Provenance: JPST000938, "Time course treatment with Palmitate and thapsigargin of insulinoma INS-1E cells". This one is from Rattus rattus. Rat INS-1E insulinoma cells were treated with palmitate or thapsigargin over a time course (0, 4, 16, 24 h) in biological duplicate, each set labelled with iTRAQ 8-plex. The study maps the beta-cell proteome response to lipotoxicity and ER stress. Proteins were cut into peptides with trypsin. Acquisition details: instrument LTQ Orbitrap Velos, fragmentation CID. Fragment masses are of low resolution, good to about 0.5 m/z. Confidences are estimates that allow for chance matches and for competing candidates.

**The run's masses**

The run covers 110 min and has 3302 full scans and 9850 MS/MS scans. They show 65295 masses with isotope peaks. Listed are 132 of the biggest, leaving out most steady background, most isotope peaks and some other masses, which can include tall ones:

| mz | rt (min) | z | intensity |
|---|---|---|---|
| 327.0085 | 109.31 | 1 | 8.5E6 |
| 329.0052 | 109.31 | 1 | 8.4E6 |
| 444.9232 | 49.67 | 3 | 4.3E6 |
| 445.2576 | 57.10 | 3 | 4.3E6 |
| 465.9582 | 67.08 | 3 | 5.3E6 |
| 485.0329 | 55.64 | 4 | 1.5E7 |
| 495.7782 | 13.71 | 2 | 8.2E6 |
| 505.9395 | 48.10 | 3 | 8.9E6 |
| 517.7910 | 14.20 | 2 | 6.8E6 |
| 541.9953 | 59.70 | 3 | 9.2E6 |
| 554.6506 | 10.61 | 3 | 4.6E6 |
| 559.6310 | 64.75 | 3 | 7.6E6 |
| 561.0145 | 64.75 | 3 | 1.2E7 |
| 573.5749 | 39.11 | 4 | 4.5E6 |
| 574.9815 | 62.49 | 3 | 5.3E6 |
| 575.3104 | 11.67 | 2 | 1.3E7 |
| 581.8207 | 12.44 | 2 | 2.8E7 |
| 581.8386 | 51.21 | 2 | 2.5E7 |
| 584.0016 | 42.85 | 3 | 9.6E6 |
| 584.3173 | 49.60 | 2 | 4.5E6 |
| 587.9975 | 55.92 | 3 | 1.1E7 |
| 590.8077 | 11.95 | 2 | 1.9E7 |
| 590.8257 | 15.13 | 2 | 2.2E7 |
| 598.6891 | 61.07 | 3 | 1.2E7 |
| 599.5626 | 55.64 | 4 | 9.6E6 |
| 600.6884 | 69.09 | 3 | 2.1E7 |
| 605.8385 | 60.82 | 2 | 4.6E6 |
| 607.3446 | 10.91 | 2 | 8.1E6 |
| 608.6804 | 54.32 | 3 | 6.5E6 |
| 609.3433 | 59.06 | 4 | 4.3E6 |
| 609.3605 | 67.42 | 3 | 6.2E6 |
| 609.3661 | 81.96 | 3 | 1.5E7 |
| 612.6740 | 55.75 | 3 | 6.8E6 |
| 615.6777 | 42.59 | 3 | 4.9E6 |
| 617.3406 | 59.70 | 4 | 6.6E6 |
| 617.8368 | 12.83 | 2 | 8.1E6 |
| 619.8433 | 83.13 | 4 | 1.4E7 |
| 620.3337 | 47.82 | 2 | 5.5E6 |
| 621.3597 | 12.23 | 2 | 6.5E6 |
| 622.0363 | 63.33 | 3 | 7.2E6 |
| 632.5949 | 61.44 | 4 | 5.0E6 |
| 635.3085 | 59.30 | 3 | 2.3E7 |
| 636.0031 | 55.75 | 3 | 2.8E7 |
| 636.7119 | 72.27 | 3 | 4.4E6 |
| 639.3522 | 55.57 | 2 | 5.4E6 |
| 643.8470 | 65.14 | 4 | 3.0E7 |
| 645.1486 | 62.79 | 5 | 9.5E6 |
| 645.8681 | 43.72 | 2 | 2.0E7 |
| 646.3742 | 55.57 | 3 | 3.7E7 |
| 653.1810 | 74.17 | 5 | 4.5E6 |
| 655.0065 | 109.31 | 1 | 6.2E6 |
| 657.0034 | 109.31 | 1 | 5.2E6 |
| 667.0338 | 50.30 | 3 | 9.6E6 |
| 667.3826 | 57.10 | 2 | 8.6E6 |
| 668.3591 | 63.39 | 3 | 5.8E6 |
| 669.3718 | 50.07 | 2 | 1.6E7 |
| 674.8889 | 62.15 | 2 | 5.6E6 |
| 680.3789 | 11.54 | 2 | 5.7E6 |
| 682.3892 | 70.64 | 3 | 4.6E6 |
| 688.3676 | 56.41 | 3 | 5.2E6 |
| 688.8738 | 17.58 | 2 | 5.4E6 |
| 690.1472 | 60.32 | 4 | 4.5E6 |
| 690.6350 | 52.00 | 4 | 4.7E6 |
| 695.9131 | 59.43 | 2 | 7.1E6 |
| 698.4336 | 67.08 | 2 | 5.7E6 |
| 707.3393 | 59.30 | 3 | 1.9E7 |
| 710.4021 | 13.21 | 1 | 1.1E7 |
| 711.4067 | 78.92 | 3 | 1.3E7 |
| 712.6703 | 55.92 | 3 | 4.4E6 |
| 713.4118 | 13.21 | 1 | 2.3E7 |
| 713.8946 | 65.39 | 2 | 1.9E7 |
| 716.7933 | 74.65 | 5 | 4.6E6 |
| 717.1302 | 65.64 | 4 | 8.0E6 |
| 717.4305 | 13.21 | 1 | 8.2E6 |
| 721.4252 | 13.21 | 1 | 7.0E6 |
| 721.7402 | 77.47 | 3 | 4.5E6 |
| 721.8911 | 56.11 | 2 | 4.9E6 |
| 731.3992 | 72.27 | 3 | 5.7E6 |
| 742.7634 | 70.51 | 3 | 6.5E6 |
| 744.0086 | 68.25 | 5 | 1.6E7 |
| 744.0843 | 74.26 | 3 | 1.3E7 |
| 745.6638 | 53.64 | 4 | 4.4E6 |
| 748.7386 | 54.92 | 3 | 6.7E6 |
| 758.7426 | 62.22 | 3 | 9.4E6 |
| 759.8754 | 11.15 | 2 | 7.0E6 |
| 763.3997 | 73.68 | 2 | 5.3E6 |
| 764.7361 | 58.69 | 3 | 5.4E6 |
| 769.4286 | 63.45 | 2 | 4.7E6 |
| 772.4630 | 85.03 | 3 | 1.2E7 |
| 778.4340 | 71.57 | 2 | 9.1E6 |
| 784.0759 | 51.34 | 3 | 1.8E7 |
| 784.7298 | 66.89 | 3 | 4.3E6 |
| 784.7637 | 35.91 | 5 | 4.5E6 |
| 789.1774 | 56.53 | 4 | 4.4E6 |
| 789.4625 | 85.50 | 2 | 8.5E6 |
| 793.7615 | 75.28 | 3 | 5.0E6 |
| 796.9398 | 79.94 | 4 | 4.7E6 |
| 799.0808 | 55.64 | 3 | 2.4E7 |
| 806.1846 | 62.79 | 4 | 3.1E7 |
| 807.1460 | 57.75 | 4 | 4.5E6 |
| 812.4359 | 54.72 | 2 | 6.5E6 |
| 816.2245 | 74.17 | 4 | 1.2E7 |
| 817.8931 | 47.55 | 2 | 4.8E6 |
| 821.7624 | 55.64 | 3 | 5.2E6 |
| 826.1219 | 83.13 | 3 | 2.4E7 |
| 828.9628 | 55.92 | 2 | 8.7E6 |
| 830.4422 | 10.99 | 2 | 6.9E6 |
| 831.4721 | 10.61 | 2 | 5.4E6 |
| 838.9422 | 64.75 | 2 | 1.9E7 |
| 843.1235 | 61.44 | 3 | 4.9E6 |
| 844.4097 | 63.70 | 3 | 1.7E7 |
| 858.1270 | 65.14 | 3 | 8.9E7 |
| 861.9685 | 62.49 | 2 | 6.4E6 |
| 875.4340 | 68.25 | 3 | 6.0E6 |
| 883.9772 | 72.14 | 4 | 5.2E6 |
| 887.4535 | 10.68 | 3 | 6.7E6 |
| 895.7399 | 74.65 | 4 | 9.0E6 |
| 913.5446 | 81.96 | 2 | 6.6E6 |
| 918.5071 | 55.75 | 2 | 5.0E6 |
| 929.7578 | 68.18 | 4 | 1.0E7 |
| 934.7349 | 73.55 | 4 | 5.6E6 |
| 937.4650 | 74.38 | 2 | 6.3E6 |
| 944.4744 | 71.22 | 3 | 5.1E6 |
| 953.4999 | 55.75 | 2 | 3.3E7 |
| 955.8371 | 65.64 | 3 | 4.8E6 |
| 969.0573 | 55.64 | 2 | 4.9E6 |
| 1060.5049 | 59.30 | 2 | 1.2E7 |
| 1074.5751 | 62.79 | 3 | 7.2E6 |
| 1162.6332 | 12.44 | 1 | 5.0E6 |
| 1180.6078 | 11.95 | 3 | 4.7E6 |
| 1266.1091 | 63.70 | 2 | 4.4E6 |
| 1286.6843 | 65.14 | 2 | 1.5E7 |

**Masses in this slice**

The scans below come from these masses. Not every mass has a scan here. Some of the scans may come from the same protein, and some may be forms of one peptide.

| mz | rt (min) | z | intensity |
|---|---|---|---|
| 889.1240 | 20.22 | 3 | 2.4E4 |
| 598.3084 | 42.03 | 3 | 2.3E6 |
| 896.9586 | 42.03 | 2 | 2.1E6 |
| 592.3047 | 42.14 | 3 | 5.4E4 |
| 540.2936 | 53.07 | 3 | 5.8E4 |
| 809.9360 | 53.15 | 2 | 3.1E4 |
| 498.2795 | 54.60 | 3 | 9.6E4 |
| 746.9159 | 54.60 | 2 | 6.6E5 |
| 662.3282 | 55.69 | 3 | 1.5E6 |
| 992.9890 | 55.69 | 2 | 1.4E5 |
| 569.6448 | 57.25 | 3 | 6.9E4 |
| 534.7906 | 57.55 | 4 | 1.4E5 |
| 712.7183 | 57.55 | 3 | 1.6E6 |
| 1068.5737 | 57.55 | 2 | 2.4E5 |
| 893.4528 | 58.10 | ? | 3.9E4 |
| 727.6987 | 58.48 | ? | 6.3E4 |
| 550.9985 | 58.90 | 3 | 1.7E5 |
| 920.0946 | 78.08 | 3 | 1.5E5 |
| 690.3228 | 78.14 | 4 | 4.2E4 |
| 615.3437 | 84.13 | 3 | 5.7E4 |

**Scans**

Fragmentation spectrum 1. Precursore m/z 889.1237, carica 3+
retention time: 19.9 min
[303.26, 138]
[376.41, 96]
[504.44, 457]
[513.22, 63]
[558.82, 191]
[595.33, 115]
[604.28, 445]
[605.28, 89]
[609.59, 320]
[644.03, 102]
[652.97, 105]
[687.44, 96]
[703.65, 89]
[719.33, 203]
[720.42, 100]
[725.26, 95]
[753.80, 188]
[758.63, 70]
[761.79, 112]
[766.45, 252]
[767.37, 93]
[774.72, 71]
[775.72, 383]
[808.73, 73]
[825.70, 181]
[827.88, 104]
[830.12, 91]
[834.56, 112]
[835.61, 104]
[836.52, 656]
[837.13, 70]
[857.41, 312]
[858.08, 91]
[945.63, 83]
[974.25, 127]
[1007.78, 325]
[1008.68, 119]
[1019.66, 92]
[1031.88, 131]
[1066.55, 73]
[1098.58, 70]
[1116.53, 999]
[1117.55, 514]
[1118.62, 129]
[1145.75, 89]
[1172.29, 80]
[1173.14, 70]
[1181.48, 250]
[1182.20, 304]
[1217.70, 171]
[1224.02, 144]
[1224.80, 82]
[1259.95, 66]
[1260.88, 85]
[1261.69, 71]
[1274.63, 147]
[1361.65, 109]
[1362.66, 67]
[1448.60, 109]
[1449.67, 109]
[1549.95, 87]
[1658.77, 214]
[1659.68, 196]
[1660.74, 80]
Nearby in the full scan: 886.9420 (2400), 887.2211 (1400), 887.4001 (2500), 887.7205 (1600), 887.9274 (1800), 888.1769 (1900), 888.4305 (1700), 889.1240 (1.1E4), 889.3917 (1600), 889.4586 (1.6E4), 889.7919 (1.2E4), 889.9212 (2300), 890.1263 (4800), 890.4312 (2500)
Peptide call: [iTRAQ8plex]-AK[iTRAQ8plex]AQPLSSGTPGQDDGEDAGR (99%)
Protein: Homeobox protein cut-like 1 (Cux1, P53565, Rattus norvegicus)
Ion assignments: {"y3": 303.26, "b1": 376.41, "b4++": 504.44, "y11++": 558.82, "y6": 604.28, "y6 iso1": 605.28, "y12++ or b6++": 609.59, "b7++": 652.97, "y7": 719.33, "y7 iso1": 720.42, "b9++ or y15++": 725.26, "b10++": 775.72, "b2": 808.73, "y17++": 830.12, "b14++": 974.25, "b4": 1007.78, "b4 iso1": 1008.68, "b15++": 1031.88, "y11-H2O": 1098.58, "y11": 1116.53, "y11 iso1": 1117.55, "y20++": 1145.75, "b18++": 1182.20, "y13": 1274.63, "y14": 1361.65, "y14 iso1": 1362.66, "y15": 1448.60, "y15 iso1": 1449.67, "b10": 1549.95, "y17": 1658.77, "y17 iso1": 1659.68}

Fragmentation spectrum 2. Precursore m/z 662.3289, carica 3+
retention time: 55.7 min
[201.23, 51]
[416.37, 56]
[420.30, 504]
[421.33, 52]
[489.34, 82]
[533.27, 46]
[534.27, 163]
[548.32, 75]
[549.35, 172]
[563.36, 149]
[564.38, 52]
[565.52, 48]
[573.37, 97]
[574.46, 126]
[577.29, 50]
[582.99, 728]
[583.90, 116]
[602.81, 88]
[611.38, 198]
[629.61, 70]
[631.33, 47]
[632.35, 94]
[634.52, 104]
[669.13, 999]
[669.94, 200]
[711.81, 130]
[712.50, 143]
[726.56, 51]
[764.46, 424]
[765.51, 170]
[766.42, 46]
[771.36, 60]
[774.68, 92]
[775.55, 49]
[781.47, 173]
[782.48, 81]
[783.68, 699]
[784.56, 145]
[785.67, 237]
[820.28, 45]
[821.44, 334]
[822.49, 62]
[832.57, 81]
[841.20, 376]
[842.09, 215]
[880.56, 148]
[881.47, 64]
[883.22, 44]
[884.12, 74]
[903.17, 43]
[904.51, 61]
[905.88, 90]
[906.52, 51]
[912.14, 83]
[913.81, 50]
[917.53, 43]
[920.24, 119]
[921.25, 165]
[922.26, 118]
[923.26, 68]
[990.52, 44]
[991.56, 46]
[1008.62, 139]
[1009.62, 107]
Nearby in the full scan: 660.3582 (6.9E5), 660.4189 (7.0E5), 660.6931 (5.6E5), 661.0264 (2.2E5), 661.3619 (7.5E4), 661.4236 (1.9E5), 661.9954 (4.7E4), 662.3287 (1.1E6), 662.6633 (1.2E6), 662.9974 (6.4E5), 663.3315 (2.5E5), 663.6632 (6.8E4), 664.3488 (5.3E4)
Peptide call: [iTRAQ8plex]-DNDGDRQVW[Dioxidation]FLQR (90%)
Protein: von Willebrand factor A domain containing 5B2 (Vwa5b2, D4A7U5, Rattus norvegicus)
Ion assignments: {"y3": 416.37, "b1": 420.30, "b1 iso1": 421.33, "b6++": 489.34, "b2": 534.27, "y4": 563.36, "y4 iso1": 564.38, "y8++": 582.99, "b8++": 602.81, "b3-NH3": 632.35, "y10++": 669.13, "b9++": 711.81, "y11++": 726.56, "y5-NH3": 764.46, "y5-NH3 iso1": 765.51, "y5": 781.47, "y5 iso1": 782.48, "y12++": 783.68, "b10++": 785.67, "b5": 821.44, "b5 iso1": 822.49, "y6": 880.56, "y6 iso1": 881.47, "b12++": 905.88, "y7-NH3": 991.56, "y7": 1008.62, "y7 iso1": 1009.62}

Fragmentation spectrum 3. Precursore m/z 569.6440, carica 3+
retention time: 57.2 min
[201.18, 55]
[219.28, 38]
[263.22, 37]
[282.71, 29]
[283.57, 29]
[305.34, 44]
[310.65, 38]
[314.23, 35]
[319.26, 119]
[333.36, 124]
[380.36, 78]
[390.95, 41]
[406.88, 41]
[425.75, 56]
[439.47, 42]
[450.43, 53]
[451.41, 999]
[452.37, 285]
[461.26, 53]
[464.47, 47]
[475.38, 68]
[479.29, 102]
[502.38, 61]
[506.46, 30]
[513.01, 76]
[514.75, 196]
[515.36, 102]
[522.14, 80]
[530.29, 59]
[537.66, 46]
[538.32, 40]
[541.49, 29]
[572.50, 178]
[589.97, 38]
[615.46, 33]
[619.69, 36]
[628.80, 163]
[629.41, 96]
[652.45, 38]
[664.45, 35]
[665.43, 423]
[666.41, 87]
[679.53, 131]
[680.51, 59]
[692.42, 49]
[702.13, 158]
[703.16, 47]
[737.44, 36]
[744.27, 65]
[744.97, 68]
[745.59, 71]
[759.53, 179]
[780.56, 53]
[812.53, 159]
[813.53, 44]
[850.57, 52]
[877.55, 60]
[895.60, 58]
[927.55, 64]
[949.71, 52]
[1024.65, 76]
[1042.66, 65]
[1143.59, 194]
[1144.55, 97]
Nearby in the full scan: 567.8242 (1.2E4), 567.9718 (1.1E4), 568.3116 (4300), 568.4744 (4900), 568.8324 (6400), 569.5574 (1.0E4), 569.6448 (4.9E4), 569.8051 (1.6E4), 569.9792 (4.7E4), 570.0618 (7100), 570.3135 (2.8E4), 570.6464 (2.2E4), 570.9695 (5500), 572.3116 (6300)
Peptide call: [iTRAQ8plex]-M[Oxidation]NVFDTDLK[iTRAQ8plex] (99%)
Protein: Sarcoplasmic/endoplasmic reticulum calcium ATPase 3 (Atp2a3, P18596, Rattus norvegicus)
Ion assignments: {"b3++": 333.36, "y4++": 390.95, "b4++": 406.88, "y1": 451.41, "b5++": 464.47, "b6++": 514.75, "a2": 538.32, "b7++": 572.50, "b8++ or y8++": 628.80, "b3": 665.43, "b3 iso1": 666.41, "y3": 679.53, "y3 iso1": 680.51, "y4": 780.56, "b4": 812.53, "b4 iso1": 813.53, "y5-H2O": 877.55, "y5": 895.60, "b5": 927.55, "y6-H2O": 1024.65, "y6": 1042.66, "b7": 1143.59, "b7 iso1": 1144.55}

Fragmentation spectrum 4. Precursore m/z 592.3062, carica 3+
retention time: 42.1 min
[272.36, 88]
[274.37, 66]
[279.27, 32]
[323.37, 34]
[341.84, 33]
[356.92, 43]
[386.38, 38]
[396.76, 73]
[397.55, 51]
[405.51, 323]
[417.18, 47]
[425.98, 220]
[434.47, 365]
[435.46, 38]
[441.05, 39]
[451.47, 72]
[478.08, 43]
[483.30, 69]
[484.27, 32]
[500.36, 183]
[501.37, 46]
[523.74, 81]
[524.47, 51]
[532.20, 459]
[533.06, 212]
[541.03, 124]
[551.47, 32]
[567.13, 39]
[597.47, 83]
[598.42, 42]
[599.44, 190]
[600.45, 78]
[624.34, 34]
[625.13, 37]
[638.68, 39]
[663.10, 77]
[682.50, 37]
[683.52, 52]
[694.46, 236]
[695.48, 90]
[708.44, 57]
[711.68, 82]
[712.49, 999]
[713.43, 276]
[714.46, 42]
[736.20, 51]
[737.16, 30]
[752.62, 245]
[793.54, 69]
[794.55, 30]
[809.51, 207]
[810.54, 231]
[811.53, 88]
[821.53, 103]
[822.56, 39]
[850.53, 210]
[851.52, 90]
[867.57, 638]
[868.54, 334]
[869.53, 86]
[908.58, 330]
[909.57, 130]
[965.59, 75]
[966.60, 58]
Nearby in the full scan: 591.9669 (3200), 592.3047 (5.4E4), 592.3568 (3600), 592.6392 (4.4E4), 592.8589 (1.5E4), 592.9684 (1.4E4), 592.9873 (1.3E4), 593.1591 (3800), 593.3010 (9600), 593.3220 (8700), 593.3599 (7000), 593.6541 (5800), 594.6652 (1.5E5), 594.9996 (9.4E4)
Peptide call: [iTRAQ8plex]-EYDPVGQT[Dehydrated]VNNPR (85%)
Protein: Exportin-2 (Cse1l, A0ABK0L107, Rattus norvegicus)
Ion assignments: {"y2": 272.36, "y6++": 341.84, "y3": 386.38, "b4++ or y7++": 405.51, "y8++": 434.47, "y4": 500.36, "y4 iso1": 501.37, "y10++": 532.20, "b2": 597.47, "b2 iso1": 598.42, "y5": 599.44, "y5 iso1": 600.45, "y6": 682.50, "b3-H2O": 694.46, "b3": 712.49, "b3 iso1": 713.43, "b11++": 752.62, "y7-NH3": 793.54, "y7-NH3 iso1": 794.55, "b4": 809.51, "y7": 810.54, "y7 iso1": 811.53, "y8-NH3": 850.53, "y8-NH3 iso1": 851.52, "y8": 867.57, "y8 iso1": 868.54, "b5": 908.58, "b5 iso1": 909.57, "b6": 965.59}

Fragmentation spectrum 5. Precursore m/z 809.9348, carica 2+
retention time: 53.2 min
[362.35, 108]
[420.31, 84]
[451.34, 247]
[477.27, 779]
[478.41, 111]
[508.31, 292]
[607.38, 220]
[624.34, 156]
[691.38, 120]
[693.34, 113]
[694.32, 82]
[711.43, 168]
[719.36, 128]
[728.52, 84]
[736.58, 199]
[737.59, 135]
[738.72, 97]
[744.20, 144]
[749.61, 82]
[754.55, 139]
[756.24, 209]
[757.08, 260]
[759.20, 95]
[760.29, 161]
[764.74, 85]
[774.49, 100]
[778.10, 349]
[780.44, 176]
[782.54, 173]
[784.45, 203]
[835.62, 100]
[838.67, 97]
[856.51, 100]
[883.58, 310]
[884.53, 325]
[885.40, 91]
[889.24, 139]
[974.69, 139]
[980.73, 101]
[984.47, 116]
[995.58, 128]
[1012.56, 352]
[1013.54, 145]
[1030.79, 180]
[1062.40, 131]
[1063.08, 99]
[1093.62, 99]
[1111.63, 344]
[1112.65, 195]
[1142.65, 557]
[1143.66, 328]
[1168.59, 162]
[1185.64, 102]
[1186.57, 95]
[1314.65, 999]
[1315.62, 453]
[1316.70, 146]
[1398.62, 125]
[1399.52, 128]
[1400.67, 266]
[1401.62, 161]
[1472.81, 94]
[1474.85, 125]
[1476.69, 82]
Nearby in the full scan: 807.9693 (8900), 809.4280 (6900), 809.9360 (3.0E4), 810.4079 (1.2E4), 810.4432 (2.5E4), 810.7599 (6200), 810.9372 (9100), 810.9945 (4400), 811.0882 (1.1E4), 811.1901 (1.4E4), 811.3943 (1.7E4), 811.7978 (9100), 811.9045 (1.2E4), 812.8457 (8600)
Peptide call: [iTRAQ8plex]-GDFC[Carbamidomethyl]VEVGK[iTRAQ8plex] (99%)
Protein: Nucleoside diphosphate kinase (Nme3, A6HCY6, Rattus norvegicus)
Ion assignments: {"b1": 362.35, "y1": 451.34, "b2": 477.27, "b2 iso1": 478.41, "y2": 508.31, "y3": 607.38, "b3": 624.34, "y4": 736.58, "b4": 784.45, "y5": 835.62, "b5": 883.58, "y6": 995.58, "b6": 1012.56, "b6 iso1": 1013.54, "b7-H2O": 1093.62, "b7": 1111.63, "b7 iso1": 1112.65, "y7": 1142.65, "y7 iso1": 1143.66, "b8": 1168.59}

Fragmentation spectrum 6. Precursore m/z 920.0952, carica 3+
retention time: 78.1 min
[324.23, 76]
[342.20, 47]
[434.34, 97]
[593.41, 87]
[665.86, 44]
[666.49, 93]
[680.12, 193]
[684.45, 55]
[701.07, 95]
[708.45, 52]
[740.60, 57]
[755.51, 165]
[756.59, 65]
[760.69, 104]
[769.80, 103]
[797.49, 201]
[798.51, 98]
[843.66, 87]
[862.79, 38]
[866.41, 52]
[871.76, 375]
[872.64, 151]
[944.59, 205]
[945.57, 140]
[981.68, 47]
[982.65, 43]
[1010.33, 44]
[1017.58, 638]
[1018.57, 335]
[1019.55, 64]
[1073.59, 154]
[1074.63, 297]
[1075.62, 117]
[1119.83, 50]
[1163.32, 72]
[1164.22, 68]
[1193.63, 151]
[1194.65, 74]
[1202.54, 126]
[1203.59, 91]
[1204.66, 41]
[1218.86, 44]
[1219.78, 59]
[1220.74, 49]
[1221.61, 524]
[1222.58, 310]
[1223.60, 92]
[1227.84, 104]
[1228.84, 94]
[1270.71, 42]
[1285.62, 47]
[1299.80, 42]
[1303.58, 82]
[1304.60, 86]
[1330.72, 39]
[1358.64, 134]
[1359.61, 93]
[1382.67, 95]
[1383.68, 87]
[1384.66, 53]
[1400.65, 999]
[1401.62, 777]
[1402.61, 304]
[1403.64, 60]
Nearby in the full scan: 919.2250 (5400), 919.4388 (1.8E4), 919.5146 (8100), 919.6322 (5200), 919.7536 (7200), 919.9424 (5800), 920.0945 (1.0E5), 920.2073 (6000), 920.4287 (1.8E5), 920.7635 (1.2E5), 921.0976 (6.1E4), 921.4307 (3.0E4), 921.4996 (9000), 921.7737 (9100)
Peptide call: [iTRAQ8plex]-ESYAFDGFHPTEEFGFSFSPR (99%)
Protein: HCLS1-associated protein X-1 (Hax1, Q7TSE9, Rattus norvegicus)
Ion assignments: {"y3-NH3": 342.20, "b1": 434.34, "y5": 593.41, "b3-H2O": 666.49, "b9++": 680.12, "b3": 684.45, "y12++": 701.07, "y6": 740.60, "b4": 755.51, "b4 iso1": 756.59, "y7": 797.49, "y7 iso1": 798.51, "b12++": 843.66, "y15++": 871.76, "y8": 944.59, "y8 iso1": 945.57, "b14++": 981.68, "b15++": 1010.33, "b6": 1017.58, "b6 iso1": 1018.57, "y9": 1073.59, "b7": 1074.63, "b7 iso1": 1075.62, "y19++": 1119.83, "y20++": 1163.32, "a8": 1193.63, "y10": 1202.54, "y10 iso1": 1203.59, "b8": 1221.61, "b8 iso1": 1222.58, "y11-H2O": 1285.62, "y11": 1303.58, "a9": 1330.72, "b9": 1358.64, "b9 iso1": 1359.61, "y12-H2O": 1382.67, "y12-H2O iso1": 1383.68, "y12": 1400.65, "y12 iso1": 1401.62}

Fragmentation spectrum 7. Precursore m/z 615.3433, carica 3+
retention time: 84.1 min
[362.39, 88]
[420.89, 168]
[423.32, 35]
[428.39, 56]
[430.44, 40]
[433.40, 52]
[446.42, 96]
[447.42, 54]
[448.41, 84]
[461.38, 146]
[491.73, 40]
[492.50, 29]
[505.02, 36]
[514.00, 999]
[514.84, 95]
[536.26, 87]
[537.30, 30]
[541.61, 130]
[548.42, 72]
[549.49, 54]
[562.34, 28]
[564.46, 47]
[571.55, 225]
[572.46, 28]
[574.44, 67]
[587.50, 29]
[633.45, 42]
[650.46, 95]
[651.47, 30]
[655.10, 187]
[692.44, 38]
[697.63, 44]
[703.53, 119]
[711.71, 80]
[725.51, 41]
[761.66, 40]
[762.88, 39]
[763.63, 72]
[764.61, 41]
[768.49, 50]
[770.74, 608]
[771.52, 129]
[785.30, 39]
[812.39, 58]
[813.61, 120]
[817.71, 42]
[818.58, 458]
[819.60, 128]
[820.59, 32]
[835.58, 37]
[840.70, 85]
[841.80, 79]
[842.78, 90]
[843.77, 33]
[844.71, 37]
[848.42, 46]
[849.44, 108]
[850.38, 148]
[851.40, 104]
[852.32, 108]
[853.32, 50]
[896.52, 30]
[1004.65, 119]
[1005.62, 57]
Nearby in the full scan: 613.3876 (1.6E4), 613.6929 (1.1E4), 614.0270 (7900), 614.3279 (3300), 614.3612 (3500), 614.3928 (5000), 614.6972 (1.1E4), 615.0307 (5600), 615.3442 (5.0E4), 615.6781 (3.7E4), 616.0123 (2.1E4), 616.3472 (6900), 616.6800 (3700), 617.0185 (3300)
Peptide call: [iTRAQ8plex]-GVLEDIQLNLFTR with a sodium ion in place of a proton (+21.982 Da); the site is not settled (40%)
Protein: Bifunctional glutamate/proline--tRNA ligase (Eprs1, A0A8I6GJ92, Rattus norvegicus), if the peptide is right
Ion assignments: {"b1": 362.39, "y3": 423.32, "a2": 433.40, "y7++": 446.42, "b2": 461.38, "y4": 536.26, "y4 iso1": 537.30, "b7++": 541.61, "b3": 574.44, "y5": 650.46, "y5 iso1": 651.47, "b9++": 655.10, "y11++": 692.44, "b4": 725.51, "y6": 763.63, "y6 iso1": 764.61, "b5": 840.70, "y8": 1004.65, "y8 iso1": 1005.62}

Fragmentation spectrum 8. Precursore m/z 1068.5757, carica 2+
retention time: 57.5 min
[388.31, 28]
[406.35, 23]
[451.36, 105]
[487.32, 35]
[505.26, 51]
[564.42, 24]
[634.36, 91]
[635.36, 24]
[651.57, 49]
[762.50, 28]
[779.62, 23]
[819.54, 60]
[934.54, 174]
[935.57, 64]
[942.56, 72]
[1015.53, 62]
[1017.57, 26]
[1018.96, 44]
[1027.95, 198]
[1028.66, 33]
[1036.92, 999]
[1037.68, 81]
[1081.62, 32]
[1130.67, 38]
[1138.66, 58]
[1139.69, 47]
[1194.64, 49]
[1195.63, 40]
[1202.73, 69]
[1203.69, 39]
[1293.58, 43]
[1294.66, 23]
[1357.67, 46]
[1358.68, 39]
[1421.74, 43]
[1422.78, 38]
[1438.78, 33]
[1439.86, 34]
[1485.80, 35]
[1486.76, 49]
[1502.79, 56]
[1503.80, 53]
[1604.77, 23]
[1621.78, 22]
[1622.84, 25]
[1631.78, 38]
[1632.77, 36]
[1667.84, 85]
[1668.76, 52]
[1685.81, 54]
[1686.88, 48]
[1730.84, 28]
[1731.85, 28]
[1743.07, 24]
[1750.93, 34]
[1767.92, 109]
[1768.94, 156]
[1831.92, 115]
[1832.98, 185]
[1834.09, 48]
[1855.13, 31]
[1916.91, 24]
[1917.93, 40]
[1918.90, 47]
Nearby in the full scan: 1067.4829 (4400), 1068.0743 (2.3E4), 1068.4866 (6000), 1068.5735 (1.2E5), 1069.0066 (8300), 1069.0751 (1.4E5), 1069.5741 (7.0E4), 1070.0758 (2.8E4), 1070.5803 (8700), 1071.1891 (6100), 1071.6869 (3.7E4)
Peptide call: [iTRAQ8plex]-TVEGQDM[Oxidation]LYQSLK[iTRAQ8plex] (99%)
Protein: AP-1 complex subunit beta-1 (Ap1b1, P52303, Rattus norvegicus)
Ion assignments: {"b1": 406.35, "y1": 451.36, "b2-H2O": 487.32, "b2": 505.26, "y2": 564.42, "b3": 634.36, "b3 iso1": 635.36, "y3": 651.57, "y4-NH3": 762.50, "y4": 779.62, "b5": 819.54, "b6": 934.54, "b6 iso1": 935.57, "y5": 942.56, "b7": 1081.62, "b8": 1194.64, "b8 iso1": 1195.63, "y7": 1202.73, "y7 iso1": 1203.69, "b9": 1357.67, "b9 iso1": 1358.68, "y10": 1502.79, "y10 iso1": 1503.80, "y11": 1631.78, "y11 iso1": 1632.77, "b12-H2O": 1667.84, "b12": 1685.81, "b12 iso1": 1686.88, "y12": 1730.84, "y12 iso1": 1731.85}

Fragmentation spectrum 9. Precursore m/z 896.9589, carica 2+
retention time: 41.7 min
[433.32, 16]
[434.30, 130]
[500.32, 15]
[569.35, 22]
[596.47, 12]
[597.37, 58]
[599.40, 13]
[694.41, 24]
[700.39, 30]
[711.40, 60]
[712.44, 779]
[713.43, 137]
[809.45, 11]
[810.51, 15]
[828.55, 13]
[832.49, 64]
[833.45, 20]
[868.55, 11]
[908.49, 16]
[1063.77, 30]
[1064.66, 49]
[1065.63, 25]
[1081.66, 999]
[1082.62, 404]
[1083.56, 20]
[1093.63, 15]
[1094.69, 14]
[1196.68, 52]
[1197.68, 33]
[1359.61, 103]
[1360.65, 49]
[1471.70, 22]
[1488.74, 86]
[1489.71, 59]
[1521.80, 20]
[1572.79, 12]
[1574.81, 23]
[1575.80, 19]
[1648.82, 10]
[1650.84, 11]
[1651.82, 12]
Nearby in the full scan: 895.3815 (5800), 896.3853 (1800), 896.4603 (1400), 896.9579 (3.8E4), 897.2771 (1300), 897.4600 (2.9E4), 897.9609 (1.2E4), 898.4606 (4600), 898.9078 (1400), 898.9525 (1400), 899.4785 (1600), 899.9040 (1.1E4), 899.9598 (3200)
Compared with scan 4, this peptide measures about 18.01 Da heavier. Recurring here: scan 4's b2, b3, b4, b5, y4 and y5. Shifted by that mass: that scan's y6 to 700.39.
Peptide call: [iTRAQ8plex]-EYDPVGQTVNNPR (99%)
Protein: Exportin-2 (Cse1l, A0ABK0L107, Rattus norvegicus)
Ion assignments: {"b1": 434.30, "y4": 500.32, "a2": 569.35, "b2": 597.37, "y5": 599.40, "b3-H2O": 694.41, "y6": 700.39, "b3": 712.44, "b3 iso1": 713.43, "b4": 809.45, "y7-H2O": 810.51, "b5": 908.49, "y10-NH3": 1064.66, "y10": 1081.66, "y10 iso1": 1082.62, "b7": 1093.63, "y11": 1196.68, "y11 iso1": 1197.68, "y12": 1359.61, "y12 iso1": 1360.65, "b11": 1521.80}

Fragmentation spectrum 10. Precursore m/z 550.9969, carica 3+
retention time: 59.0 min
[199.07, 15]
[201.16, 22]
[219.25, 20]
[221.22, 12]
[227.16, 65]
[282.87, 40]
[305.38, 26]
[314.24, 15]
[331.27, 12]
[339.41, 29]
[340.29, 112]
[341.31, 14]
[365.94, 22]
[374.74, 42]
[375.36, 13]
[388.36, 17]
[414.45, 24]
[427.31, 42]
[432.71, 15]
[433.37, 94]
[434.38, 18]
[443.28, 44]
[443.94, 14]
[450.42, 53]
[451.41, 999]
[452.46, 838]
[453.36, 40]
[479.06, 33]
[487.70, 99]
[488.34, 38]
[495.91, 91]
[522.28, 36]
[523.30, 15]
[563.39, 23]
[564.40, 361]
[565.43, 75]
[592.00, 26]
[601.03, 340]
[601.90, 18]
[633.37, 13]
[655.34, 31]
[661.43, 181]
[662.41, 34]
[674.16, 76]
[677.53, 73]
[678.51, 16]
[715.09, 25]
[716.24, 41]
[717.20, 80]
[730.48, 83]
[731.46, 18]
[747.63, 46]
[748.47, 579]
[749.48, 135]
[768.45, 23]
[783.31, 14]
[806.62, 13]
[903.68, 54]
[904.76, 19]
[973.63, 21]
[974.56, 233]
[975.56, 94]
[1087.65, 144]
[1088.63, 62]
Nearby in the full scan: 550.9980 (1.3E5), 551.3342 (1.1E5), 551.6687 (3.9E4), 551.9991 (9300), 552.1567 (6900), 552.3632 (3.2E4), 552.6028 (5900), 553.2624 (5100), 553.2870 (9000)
Peptide call: [iTRAQ8plex]-QDLSPELLK[iTRAQ8plex] (90%)
Protein: Rab3 GTPase-activating protein non-catalytic subunit (Rab3gap2, Q5U1Z0, Rattus norvegicus)
Ion assignments: {"y2++": 282.87, "y3++": 339.41, "b4-H2O++": 365.94, "b4++": 374.74, "b5-H2O++": 414.45, "b1 or y1-H2O": 433.37, "y1": 451.41, "b6++": 487.70, "y6++": 495.91, "y2": 564.40, "y2 iso1": 565.43, "b8-H2O++": 592.00, "b8++": 601.03, "b3": 661.43, "b3 iso1": 662.41, "y3": 677.53, "y3 iso1": 678.51, "b4-H2O": 730.48, "b4": 748.47, "b4 iso1": 749.48, "y4": 806.62, "y5": 903.68, "y5 iso1": 904.76, "y6-NH3": 973.63, "b6": 974.56, "b6 iso1": 975.56, "b7": 1087.65, "b7 iso1": 1088.63}

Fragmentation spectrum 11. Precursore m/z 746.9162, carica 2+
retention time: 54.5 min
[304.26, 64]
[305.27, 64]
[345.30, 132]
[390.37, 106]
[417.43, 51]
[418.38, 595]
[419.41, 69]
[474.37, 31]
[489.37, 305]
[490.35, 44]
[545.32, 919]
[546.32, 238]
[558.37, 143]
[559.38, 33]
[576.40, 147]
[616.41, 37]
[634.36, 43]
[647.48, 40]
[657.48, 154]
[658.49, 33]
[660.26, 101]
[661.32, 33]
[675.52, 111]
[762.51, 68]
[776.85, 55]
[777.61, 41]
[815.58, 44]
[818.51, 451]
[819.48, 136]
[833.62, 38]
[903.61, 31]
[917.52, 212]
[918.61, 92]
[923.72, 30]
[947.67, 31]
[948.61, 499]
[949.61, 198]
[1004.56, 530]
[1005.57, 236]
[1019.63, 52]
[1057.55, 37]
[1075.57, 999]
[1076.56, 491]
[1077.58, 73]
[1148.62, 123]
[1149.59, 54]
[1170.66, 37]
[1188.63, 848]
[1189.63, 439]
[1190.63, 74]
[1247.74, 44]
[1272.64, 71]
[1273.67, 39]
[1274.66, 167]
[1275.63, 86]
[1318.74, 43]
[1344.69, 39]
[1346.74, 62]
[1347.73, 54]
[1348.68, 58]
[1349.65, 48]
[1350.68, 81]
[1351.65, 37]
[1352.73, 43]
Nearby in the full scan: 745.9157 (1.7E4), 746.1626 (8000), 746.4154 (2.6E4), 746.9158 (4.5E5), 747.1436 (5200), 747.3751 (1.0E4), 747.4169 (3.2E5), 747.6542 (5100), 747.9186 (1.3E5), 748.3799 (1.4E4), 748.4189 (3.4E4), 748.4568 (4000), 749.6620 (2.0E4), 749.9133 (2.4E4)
Peptide call: [iTRAQ8plex]-LASVSADAEVAR (99%)
Protein: Microtubule-associated protein 2 (Map2, P15146, Rattus norvegicus)
Ion assignments: {"y3": 345.30, "a1": 390.37, "b1": 418.38, "b1 iso1": 419.41, "y4": 474.37, "b2": 489.37, "b2 iso1": 490.35, "y5": 545.32, "y5 iso1": 546.32, "b3-H2O": 558.37, "b3": 576.40, "a4": 647.48, "b4-H2O": 657.48, "y6": 660.26, "y6 iso1": 661.32, "b4": 675.52, "b5": 762.51, "b6-H2O": 815.58, "y8": 818.51, "y8 iso1": 819.48, "b6": 833.62, "y9": 917.52, "y9 iso1": 918.61, "b7": 948.61, "b7 iso1": 949.61, "y10": 1004.56, "y10 iso1": 1005.57, "b8": 1019.63, "y11-H2O": 1057.55, "y11": 1075.57, "y11 iso1": 1076.56, "b9": 1148.62, "b9 iso1": 1149.59, "b10": 1247.74, "b11": 1318.74}

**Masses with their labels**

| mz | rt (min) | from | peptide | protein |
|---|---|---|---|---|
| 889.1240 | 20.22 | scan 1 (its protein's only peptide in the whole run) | [iTRAQ8plex]-AK[iTRAQ8plex]AQPLSSGTPGQDDGEDAGR | Cux1 (rests on one peptide) |
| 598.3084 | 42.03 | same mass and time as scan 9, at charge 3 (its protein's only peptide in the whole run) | [iTRAQ8plex]-EYDPVGQTVNNPR | Cse1l (rests on one peptide) |
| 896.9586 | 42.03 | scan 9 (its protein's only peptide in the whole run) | [iTRAQ8plex]-EYDPVGQTVNNPR | Cse1l (rests on one peptide) |
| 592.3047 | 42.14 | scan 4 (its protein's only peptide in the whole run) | [iTRAQ8plex]-EYDPVGQT[Dehydrated]VNNPR | Cse1l (rests on one peptide) |
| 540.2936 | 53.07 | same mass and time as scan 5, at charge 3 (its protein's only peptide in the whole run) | [iTRAQ8plex]-GDFC[Carbamidomethyl]VEVGK[iTRAQ8plex] | Nme3 (rests on one peptide) |
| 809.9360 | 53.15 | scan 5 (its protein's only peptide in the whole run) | [iTRAQ8plex]-GDFC[Carbamidomethyl]VEVGK[iTRAQ8plex] | Nme3 (rests on one peptide) |
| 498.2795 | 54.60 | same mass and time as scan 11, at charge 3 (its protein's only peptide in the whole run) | [iTRAQ8plex]-LASVSADAEVAR | Map2 (rests on one peptide) |
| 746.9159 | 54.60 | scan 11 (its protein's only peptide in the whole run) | [iTRAQ8plex]-LASVSADAEVAR | Map2 (rests on one peptide) |
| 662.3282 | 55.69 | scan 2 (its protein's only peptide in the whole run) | [iTRAQ8plex]-DNDGDRQVW[Dioxidation]FLQR | Vwa5b2 (rests on one peptide) |
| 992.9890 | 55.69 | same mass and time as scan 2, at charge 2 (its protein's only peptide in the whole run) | [iTRAQ8plex]-DNDGDRQVW[Dioxidation]FLQR | Vwa5b2 (rests on one peptide) |
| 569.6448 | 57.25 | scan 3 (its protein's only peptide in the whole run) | [iTRAQ8plex]-M[Oxidation]NVFDTDLK[iTRAQ8plex] | Atp2a3 (rests on one peptide) |
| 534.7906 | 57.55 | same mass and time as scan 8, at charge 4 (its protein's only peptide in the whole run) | [iTRAQ8plex]-TVEGQDM[Oxidation]LYQSLK[iTRAQ8plex] | Ap1b1 (rests on one peptide) |
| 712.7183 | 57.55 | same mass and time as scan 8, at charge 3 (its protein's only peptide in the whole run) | [iTRAQ8plex]-TVEGQDM[Oxidation]LYQSLK[iTRAQ8plex] | Ap1b1 (rests on one peptide) |
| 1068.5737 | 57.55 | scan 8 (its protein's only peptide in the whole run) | [iTRAQ8plex]-TVEGQDM[Oxidation]LYQSLK[iTRAQ8plex] | Ap1b1 (rests on one peptide) |
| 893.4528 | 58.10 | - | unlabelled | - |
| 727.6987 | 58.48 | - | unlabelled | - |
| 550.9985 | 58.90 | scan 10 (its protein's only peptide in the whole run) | [iTRAQ8plex]-QDLSPELLK[iTRAQ8plex] | Rab3gap2 (rests on one peptide) |
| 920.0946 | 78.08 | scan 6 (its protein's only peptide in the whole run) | [iTRAQ8plex]-ESYAFDGFHPTEEFGFSFSPR | Hax1 (rests on one peptide) |
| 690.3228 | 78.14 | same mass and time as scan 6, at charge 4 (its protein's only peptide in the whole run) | [iTRAQ8plex]-ESYAFDGFHPTEEFGFSFSPR | Hax1 (rests on one peptide) |
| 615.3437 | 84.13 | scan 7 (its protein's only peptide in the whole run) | [iTRAQ8plex]-GVLEDIQLNLFTR plus a sodium ion in place of a proton (+21.982 Da), site not determined (only a guess) | Eprs1, if the peptide is right (rests on one peptide) |